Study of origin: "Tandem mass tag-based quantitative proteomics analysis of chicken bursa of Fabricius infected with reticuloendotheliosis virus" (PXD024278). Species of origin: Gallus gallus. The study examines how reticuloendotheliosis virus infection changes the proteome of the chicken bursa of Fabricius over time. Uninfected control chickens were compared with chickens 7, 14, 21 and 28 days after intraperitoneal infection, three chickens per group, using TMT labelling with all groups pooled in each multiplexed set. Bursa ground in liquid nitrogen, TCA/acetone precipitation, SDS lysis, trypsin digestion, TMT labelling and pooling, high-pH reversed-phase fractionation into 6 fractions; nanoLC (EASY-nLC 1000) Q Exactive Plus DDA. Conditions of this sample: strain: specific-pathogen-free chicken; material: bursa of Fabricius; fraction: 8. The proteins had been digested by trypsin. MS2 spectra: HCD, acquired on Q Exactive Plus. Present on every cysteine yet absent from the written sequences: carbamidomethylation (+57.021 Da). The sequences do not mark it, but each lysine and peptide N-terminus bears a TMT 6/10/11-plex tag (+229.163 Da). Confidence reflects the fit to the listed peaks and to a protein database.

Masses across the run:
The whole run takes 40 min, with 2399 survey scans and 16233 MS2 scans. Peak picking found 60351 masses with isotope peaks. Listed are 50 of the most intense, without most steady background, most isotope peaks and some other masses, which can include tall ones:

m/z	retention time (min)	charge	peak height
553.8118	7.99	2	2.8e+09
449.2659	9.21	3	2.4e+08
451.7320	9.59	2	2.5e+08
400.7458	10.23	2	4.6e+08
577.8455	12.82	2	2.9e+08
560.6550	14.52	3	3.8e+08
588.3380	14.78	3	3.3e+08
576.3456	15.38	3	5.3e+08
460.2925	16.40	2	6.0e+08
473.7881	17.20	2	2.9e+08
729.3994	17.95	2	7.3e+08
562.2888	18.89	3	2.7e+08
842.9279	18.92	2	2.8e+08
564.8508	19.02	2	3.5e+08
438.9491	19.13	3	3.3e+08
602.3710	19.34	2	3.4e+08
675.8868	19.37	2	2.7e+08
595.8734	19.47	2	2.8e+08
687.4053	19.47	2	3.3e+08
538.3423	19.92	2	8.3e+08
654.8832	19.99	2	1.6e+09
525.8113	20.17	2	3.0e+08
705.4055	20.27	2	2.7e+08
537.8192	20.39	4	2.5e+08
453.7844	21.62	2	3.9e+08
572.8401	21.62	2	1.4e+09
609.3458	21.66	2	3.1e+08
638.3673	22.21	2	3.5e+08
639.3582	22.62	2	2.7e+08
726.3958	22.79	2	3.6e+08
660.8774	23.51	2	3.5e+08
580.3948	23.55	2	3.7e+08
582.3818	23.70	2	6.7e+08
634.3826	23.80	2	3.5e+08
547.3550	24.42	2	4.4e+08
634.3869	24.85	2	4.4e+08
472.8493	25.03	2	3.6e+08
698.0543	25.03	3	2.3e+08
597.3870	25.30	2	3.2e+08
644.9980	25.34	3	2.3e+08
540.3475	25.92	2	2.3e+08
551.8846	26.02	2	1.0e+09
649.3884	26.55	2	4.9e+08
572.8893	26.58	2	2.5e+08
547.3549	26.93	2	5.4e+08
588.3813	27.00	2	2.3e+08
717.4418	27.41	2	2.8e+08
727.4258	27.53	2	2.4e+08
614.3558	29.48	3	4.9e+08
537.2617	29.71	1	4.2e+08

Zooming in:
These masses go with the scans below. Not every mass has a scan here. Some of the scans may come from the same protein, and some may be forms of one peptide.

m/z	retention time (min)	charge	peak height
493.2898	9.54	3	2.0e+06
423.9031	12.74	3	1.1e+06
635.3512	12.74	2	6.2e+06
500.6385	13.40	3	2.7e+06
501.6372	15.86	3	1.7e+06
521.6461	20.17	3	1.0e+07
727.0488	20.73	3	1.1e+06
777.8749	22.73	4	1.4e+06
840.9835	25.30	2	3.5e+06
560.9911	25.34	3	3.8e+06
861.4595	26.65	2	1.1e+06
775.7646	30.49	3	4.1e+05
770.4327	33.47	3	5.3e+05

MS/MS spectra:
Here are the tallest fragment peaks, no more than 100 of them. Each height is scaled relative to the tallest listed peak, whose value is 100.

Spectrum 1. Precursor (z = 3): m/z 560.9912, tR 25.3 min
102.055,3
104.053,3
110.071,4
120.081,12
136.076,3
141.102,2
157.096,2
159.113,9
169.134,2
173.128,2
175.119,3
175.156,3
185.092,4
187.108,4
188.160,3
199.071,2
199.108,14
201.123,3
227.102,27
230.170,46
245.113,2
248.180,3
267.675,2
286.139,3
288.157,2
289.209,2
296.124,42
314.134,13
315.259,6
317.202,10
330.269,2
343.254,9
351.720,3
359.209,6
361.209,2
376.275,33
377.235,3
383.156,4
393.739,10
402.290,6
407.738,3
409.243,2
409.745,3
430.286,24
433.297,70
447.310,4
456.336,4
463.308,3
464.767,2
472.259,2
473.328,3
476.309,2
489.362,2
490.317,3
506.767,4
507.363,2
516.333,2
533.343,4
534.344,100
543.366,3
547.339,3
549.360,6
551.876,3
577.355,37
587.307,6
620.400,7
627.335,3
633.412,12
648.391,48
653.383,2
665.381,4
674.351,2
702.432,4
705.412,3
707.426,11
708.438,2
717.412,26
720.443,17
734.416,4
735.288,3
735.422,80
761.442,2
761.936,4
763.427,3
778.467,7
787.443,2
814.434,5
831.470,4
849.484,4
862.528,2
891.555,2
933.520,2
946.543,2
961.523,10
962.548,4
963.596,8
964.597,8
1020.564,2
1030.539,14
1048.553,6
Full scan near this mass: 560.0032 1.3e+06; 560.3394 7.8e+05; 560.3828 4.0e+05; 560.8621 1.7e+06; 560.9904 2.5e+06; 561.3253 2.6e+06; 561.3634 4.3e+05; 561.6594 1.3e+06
Peptide call: SIFASPESVTGK - 99%
Source protein: Survival of motor neuron-related-splicing factor 30 (SMNDC1, E1BQK7)
Peak labels: 102.055 imm. E, 120.081 imm. F, 157.096 internal SP-CO, 159.113 internal SV-CO, 173.128 internal VT-CO, 185.092 internal SP, 187.108 internal SV, 199.108 internal PE-CO, 201.123 internal VT, 227.102 internal PE, 230.170 whole tag, 267.675 y3^2, 288.157 internal SVT, 289.209 a1, 296.124 internal SPE-H2O, 314.134 internal SPE, 317.202 b1, 351.720 y5-H2O^2, 376.275 y1, 402.290 a2, 430.286 b2, 433.297 y2, 464.767 y7-H2O^2, 516.333 y3-H2O, 534.344 y3, 549.360 a3, 577.355 b3, 620.400 a4, 633.412 y4, 648.391 b4, 702.432 y5-H2O, 707.426 a5, 717.412 b5-H2O, 720.443 y5, 735.422 b5, 831.470 y6-H2O, 849.484 y6, 933.520 a7, 946.543 y7, 961.523 b7, 1030.539 b8-H2O, 1048.553 b8

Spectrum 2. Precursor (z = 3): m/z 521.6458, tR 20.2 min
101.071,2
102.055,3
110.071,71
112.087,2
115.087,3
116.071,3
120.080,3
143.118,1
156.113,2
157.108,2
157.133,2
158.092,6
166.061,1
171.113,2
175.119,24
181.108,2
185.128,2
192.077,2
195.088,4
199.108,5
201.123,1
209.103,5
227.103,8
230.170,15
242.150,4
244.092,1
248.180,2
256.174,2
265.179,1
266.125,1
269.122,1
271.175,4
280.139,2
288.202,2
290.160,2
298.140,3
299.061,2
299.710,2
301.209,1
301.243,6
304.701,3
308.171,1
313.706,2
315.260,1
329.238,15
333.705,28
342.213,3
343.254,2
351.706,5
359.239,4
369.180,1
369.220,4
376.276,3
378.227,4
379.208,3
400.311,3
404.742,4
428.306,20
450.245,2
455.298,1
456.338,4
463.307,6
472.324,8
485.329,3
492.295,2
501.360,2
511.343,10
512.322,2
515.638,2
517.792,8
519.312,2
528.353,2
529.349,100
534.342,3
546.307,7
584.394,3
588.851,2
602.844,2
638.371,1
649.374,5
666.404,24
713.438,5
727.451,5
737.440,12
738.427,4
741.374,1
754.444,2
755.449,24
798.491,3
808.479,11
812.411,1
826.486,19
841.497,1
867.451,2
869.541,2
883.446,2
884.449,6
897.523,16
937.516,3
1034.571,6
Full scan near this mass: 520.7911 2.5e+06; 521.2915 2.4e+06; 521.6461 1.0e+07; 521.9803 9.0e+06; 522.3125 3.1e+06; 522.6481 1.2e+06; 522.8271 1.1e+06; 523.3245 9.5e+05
Peptide call: VVTPEAAHGLALR - 99%
Source protein: Dihydroorotate dehydrogenase (quinone), mitochondrial (DHODH, A0A8V0XXT5)
Peak labels: 102.055 imm. E, 110.071 imm. H, 112.087 imm. R-NH3, 143.118 internal GL-CO, 157.108 y1-H2O, 157.133 internal LA-CO, 158.092 y1-NH3, 171.113 internal GL, 175.119 y1, 181.108 internal AH-CO, 185.128 internal LA, 195.088 internal HG, 199.108 internal TP, 201.123 internal VT, 209.103 internal AH, 227.103 internal PE, 230.170 whole tag, 242.150 internal GLA, 265.179 y5^2, 266.125 internal AHG, 271.175 y2-NH3, 280.139 internal AAH, 288.202 y2, 298.140 internal PEA, 301.243 a1, 308.171 internal HGL, 329.238 b1, 333.705 y6^2, 342.213 y3-NH3, 359.239 y3, 369.220 y7^2, 379.208 internal AHGL, 400.311 a2, 404.742 y8^2, 428.306 b2, 455.298 y4-NH3, 472.324 y4, 501.360 a3, 511.343 b3-H2O, 512.322 y5-NH3, 515.638 parent-H2O^3, 517.792 b8^2, 529.349 b3, 546.307 b9^2, 602.844 b10^2, 638.371 b11^2, 649.374 y6-NH3, 666.404 y6, 727.451 a5, 737.440 y7, 755.449 b5, 798.491 a6, 808.479 y8, 826.486 b6, 897.523 b7, 937.516 y9

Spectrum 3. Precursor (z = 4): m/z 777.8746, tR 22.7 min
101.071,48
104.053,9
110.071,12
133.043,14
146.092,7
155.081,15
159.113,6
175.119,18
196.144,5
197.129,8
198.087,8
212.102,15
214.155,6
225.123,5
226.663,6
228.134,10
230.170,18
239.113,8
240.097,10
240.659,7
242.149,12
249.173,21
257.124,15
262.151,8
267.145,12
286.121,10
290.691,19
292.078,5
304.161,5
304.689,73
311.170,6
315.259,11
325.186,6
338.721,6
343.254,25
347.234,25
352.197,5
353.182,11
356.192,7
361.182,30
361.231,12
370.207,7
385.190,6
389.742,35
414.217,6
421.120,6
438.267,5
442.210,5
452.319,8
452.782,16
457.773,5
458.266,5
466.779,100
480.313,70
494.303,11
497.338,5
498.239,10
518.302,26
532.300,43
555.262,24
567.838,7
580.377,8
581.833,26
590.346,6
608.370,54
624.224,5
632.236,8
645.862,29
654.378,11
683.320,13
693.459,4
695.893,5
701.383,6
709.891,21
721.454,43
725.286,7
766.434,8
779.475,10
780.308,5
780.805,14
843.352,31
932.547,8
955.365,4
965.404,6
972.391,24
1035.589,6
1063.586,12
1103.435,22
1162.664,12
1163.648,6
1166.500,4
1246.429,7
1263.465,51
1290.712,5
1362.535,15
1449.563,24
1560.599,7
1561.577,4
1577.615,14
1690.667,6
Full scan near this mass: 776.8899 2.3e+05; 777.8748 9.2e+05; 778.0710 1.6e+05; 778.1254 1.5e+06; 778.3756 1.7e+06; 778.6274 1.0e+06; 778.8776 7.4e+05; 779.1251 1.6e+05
Peptide call: IHQIGPGMVQQIQSVCMECQGHGER - 99%
Source protein: DnaJ homolog subfamily A member 1 (DNAJA1, A0A1L1RZR2)
Peak labels: 101.071 imm. Q, 104.053 imm. M, 110.071 imm. H, 133.043 imm. C(cam), 155.081 internal GP, 175.119 y1, 212.102 internal GPG, 214.155 internal QI-CO, 228.134 internal VQ, 230.170 whole tag, 240.659 b2^2, 242.149 internal QI, 257.124 internal QQ, 286.121 internal PGM, 292.078 internal CM, 304.161 y2, 304.689 b3^2, 315.259 a1, 325.186 internal IGPG, 343.254 b1, 356.192 internal VQQ, 361.182 y3, 361.231 b4^2, 370.207 internal QQI, 385.190 internal PGMV, 389.742 b5^2, 421.120 internal CME, 438.267 b6^2, 452.319 a2, 457.773 b7-H2O^2, 458.266 b7-NH3^2, 466.779 b7^2, 480.313 b2, 498.239 y4, 532.300 b8^2, 555.262 y5, 580.377 a3, 581.833 b9^2, 608.370 b3, 632.236 y10^2, 645.862 b10^2, 683.320 y6, 693.459 a4, 701.383 b11-NH3^2, 709.891 b11^2, 721.454 b4, 725.286 y12^2, 766.434 b12^2, 780.308 y13-H2O^2, 780.805 y13-NH3^2, 843.352 y7, 932.547 b7, 955.365 y8-NH3, 965.404 y16-NH3^2, 972.391 y8, 1035.589 a8, 1063.586 b8, 1103.435 y9, 1162.664 b9, 1246.429 y10-NH3, 1263.465 y10, 1290.712 b10, 1362.535 y11, 1449.563 y12, 1560.599 y13-NH3, 1577.615 y13

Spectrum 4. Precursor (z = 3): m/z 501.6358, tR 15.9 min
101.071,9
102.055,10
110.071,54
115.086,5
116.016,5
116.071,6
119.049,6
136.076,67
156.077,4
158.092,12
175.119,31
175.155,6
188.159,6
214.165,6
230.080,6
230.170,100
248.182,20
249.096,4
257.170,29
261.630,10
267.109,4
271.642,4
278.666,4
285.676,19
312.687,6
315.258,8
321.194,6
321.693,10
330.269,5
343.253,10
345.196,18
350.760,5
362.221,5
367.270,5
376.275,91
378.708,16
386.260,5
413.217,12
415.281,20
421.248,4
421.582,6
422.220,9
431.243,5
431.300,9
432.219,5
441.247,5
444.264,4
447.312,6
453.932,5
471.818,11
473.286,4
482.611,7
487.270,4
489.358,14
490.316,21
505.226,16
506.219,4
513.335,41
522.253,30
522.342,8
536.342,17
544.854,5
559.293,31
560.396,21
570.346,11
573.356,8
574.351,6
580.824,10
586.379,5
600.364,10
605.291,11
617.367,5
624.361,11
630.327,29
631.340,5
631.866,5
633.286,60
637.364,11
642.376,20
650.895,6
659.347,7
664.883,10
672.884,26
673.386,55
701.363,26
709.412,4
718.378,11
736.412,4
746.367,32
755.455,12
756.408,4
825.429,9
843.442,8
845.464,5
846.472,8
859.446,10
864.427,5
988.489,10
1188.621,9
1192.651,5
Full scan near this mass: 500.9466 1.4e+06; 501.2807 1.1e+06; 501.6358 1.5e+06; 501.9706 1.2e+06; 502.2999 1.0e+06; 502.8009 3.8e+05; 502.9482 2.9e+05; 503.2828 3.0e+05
Peptide call: IKELEQER - 90%
Source protein: Survival of motor neuron-related-splicing factor 30 (SMNDC1, E1BQK7)
Peak labels: 101.071 imm. Q, 102.055 imm. E, 158.092 y1-NH3, 175.119 y1, 230.170 whole tag, 315.258 a1, 343.253 b1, 350.760 b2^2, 415.281 b3^2, 432.219 y3, 471.818 b4^2, 536.342 b5^2, 580.824 y7^2, 600.364 b6^2, 664.883 b7^2

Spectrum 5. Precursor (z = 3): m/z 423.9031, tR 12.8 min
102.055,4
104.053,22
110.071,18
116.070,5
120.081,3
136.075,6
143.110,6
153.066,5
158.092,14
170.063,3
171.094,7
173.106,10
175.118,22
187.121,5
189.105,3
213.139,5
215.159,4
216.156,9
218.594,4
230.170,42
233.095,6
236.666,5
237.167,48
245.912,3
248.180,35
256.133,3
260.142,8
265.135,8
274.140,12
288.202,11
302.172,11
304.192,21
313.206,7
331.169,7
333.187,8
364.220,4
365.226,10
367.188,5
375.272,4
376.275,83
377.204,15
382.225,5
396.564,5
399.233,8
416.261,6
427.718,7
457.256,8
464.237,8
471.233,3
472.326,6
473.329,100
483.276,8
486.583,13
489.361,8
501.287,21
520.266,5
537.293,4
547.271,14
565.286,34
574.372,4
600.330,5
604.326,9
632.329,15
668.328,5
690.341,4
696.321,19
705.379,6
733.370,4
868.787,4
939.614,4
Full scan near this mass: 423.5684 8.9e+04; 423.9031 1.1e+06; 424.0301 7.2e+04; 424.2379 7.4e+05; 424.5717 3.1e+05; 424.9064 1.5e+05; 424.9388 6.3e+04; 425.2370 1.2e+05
Peptide call: M(ox)STMTPK - 99%
Source protein: Transmembrane p24 trafficking protein 2 (TMED2, A0A8V1A3R1)
Peak labels: 104.053 imm. M, 230.170 whole tag, 233.095 internal TM, 237.167 y2^2, 376.275 y1, 377.204 b1, 464.237 b2, 473.329 y2, 501.287 b3-CH4SO, 537.293 a3, 547.271 b3-H2O, 565.286 b3, 574.372 y3, 632.329 b4-CH4SO, 668.328 a4, 696.321 b4, 733.370 b5-CH4SO

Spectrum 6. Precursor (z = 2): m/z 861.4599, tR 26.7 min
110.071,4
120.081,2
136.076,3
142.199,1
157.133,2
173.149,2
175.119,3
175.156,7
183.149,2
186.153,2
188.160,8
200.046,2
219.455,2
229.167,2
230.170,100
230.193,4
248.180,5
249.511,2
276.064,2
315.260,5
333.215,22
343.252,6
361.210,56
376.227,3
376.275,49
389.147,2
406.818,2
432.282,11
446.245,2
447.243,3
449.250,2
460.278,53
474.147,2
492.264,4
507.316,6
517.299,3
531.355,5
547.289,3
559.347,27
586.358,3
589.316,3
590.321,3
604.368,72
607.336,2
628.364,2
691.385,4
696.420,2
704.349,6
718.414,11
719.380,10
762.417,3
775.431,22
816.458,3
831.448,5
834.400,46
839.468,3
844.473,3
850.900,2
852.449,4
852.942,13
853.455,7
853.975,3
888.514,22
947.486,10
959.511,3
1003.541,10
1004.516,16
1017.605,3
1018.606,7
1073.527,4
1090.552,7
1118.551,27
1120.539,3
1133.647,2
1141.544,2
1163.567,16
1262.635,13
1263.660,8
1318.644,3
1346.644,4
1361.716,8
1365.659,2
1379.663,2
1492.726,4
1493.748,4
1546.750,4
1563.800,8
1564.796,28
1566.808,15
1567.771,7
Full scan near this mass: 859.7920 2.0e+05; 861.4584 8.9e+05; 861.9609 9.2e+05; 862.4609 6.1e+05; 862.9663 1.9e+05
Peptide call: MVVCDLGNPMK - 99%
Source protein: Integrin alpha-V (ITGAV, P26008)
Peak labels: 230.170 whole tag, 276.064 internal CD, 333.215 a1, 361.210 b1, 376.275 y1, 389.147 internal CDL, 432.282 a2, 460.278 b2, 507.316 y2, 531.355 a3, 559.347 b3, 586.358 y3-H2O, 604.368 y3, 691.385 a4, 718.414 y4, 719.380 b4, 775.431 y5, 834.400 b5, 852.449 parent-H2O^2, 852.942 parent-NH3^2, 888.514 y6, 947.486 b6, 1003.541 y7, 1004.516 b7, 1090.552 a8, 1118.551 b8, 1163.567 y8, 1262.635 y9, 1318.644 a10, 1346.644 b10, 1361.716 y10

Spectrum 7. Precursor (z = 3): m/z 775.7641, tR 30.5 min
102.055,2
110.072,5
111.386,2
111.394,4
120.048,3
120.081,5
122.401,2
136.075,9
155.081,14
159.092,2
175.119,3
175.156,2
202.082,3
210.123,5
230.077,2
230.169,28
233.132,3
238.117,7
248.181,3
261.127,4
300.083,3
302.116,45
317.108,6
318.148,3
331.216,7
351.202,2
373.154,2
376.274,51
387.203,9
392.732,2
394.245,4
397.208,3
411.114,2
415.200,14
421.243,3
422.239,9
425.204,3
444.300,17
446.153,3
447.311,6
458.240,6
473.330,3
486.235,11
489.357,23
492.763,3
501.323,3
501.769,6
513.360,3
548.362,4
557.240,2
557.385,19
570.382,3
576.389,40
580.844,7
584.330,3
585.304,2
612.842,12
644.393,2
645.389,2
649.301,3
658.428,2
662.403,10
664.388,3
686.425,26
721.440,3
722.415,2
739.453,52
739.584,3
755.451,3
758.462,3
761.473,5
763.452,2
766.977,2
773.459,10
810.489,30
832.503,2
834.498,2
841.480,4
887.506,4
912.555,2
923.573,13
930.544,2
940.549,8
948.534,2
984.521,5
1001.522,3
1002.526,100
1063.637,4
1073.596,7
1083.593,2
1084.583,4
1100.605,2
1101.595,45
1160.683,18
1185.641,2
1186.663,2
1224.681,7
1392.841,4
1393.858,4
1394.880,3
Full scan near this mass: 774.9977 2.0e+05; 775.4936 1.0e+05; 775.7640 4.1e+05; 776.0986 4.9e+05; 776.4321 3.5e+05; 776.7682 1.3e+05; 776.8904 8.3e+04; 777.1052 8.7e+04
Peptide call: TILESNDVPGM(ox)LAYSLK - 99%
Source protein: 26S proteasome non-ATPase regulatory subunit 1 (PSMD1, Q5F418)
Peak labels: 102.055 imm. E, 136.075 imm. Y, 155.081 internal PG, 202.082 internal SN, 230.077 internal ND, 230.169 whole tag, 233.132 internal M(ox)L-CO, 261.127 internal M(ox)L, 302.116 internal PGM(ox), 317.108 internal SND, 318.148 internal GM(ox)L, 331.216 b1, 376.274 y1, 415.200 internal PGM(ox)L, 444.300 b2, 446.153 internal ESND, 486.235 internal PGM(ox)LA, 489.357 y2, 557.385 b3, 576.389 y3, 580.844 y9-CH4SO^2, 612.842 y9^2, 649.301 internal PGM(ox)LAY, 658.428 a4, 686.425 b4, 721.440 y4-H2O, 739.453 y4, 755.451 b5-H2O, 773.459 b5, 810.489 y5, 887.506 b6, 923.573 y6, 984.521 b7-H2O, 1002.526 b7, 1063.637 y8-CH4SO, 1073.596 a8, 1083.593 b8-H2O, 1101.595 b8, 1160.683 y9-CH4SO, 1224.681 y9

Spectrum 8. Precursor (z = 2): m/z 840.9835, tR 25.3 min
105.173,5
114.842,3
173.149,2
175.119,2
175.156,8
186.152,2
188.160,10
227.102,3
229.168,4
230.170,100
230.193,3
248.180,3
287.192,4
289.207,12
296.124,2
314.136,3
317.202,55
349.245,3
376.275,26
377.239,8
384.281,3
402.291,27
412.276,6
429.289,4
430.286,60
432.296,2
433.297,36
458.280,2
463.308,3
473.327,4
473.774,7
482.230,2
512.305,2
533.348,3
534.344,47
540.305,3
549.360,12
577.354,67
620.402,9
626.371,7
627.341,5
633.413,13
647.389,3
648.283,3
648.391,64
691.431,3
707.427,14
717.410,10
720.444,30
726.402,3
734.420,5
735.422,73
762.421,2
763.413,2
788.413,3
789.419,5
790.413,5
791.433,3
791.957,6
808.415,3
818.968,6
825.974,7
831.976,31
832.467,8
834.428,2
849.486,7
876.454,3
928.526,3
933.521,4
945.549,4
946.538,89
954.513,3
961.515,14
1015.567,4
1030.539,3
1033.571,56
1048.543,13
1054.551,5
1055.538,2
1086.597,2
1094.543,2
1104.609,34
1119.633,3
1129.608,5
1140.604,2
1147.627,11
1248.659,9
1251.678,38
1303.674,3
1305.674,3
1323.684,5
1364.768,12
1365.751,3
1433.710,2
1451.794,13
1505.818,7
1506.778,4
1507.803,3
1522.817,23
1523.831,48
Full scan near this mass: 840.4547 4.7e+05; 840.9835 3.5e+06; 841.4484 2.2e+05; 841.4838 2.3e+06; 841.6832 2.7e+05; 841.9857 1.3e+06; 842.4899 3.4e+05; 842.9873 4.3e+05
The same neutral mass as scan 1, in a different charge state and at about the same time. The peaks in common include that scan's b8, y1, y2, y3, y4, y5, y6 and y7.
Peptide call: SIFASPESVTGK - 99%
Source protein: Survival of motor neuron-related-splicing factor 30 (SMNDC1, E1BQK7)
Peak labels: 227.102 internal PE, 230.170 whole tag, 289.207 a1, 296.124 internal SPE-H2O, 314.136 internal SPE, 317.202 b1, 376.275 y1, 402.291 a2, 412.276 b2-H2O, 430.286 b2, 433.297 y2, 473.774 y7^2, 534.344 y3, 549.360 a3, 577.354 b3, 633.413 y4, 648.391 b4, 707.427 a5, 717.410 b5-H2O, 720.444 y5, 735.422 b5, 831.976 parent-H2O^2, 849.486 y6, 928.526 y7-H2O, 933.521 a7, 946.538 y7, 961.515 b7, 1015.567 y8-H2O, 1030.539 b8-H2O, 1033.571 y8, 1048.543 b8, 1086.597 y9-H2O, 1104.609 y9, 1129.608 b9-H2O, 1147.627 b9, 1248.659 b10, 1251.678 y10, 1364.768 y11
Probable second peptide in the scan: FYSVNVDYSK, 2+, precursor 840.46. Ions: 463.308 y2, 540.305 b2, 626.371 y3, 726.402 b4, 954.513 y6, 1140.604 y8, 1303.674 y9

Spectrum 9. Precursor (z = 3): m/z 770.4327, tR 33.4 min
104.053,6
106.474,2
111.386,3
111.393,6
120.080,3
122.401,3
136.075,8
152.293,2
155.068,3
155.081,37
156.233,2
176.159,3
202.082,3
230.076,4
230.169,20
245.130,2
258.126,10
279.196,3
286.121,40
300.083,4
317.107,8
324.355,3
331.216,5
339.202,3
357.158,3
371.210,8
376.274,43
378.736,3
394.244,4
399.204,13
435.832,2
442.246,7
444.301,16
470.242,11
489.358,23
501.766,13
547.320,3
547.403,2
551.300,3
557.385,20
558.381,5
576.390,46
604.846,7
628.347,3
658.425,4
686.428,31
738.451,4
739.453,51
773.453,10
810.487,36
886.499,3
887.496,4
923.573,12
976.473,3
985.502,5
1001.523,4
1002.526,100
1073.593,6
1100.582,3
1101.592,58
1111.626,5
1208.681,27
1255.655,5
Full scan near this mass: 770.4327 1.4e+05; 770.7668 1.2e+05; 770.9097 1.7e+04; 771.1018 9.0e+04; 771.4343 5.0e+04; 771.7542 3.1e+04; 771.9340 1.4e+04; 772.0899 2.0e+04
Against scan 7, the neutral mass is about 15.99 Da lighter. Recurring here: scan 7's b7, b8, y1, y2, y3, y4, y5 and y6. Moved by the same mass, divided by the ion's charge: scan 7's y9 to 1208.681, y9^2 to 604.846.
Peptide call: TILESNDVPGMLAYSLK - 99%
Source protein: 26S proteasome non-ATPase regulatory subunit 1 (PSMD1, Q5F418)
Peak labels: 104.053 imm. M, 136.075 imm. Y, 155.081 internal PG, 202.082 internal SN, 230.076 internal ND, 230.169 whole tag, 245.130 internal ML, 286.121 internal PGM, 317.107 internal SND, 331.216 b1, 376.274 y1, 399.204 internal PGML, 444.301 b2, 470.242 internal PGMLA, 489.358 y2, 547.320 y8-H2O^2, 557.385 b3, 558.381 y3-H2O, 576.390 y3, 604.846 y9^2, 686.428 b4, 739.453 y4, 773.453 b5, 810.487 y5, 887.496 b6, 923.573 y6, 985.502 b7-NH3, 1002.526 b7, 1073.593 a8, 1101.592 b8, 1111.626 y8, 1208.681 y9, 1255.655 b10

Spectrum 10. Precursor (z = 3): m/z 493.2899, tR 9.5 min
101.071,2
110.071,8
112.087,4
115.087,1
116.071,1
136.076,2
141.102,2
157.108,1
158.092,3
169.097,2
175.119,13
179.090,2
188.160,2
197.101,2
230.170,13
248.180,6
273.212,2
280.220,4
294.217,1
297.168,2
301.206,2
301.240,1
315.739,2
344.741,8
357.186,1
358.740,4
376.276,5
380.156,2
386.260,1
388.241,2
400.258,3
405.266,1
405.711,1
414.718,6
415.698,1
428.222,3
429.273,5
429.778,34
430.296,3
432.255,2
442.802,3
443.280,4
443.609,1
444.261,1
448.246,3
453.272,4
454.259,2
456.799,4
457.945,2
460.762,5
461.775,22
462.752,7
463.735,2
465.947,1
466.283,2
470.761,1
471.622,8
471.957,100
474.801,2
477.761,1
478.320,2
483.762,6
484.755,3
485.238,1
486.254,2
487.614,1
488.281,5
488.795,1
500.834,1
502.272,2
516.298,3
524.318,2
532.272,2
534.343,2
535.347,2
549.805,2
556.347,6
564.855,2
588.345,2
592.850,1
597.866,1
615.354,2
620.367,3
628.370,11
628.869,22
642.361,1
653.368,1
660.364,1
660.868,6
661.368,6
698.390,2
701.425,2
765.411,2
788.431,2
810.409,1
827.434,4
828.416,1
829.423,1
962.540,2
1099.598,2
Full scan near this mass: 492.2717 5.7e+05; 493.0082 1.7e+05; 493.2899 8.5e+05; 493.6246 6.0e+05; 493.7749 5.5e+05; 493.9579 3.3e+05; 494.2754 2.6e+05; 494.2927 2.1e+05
Peptide call: KEM(ox)IAQQR - 90%
Source protein: Survival of motor neuron-related-splicing factor 30 (SMNDC1, E1BQK7)
Peak labels: 101.071 imm. Q, 112.087 imm. R-NH3, 157.108 y1-H2O, 158.092 y1-NH3, 175.119 y1, 230.170 whole tag, 294.217 b1^2, 358.740 b2^2, 432.255 b3^2, 471.957 parent-CH4SO^3, 485.238 y4-NH3, 487.614 parent-NH3^3, 488.795 b4^2, 502.272 y4, 524.318 b5^2, 588.345 b6^2, 615.354 y5, 698.390 y6-CH4SO, 827.434 y7-CH4SO

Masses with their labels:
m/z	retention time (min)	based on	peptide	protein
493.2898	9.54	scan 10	KEM(ox)IAQQR	SMNDC1
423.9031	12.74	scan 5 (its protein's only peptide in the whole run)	M(ox)STMTPK	TMED2 (rests on one peptide)
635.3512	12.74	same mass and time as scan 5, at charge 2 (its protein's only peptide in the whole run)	M(ox)STMTPK	TMED2 (rests on one peptide)
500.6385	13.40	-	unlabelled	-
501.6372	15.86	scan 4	IKELEQER	SMNDC1
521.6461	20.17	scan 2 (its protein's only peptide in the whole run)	VVTPEAAHGLALR	DHODH (rests on one peptide)
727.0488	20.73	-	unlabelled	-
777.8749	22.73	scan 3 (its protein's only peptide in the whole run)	IHQIGPGMVQQIQSVCMECQGHGER	DNAJA1 (rests on one peptide)
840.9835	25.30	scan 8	SIFASPESVTGK	SMNDC1
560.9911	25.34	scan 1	SIFASPESVTGK	SMNDC1
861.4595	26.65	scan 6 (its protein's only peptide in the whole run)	MVVCDLGNPMK	ITGAV (rests on one peptide)
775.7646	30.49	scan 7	TILESNDVPGM(ox)LAYSLK	PSMD1
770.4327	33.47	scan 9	TILESNDVPGMLAYSLK	PSMD1

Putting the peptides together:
- Scans 1, 4, 8 and 10: 3 peptides of Survival of motor neuron-related-splicing factor 30 (SMNDC1, E1BQK7). These scans cover residues 143-150, 164-171 and 197-208 of its 238 residues.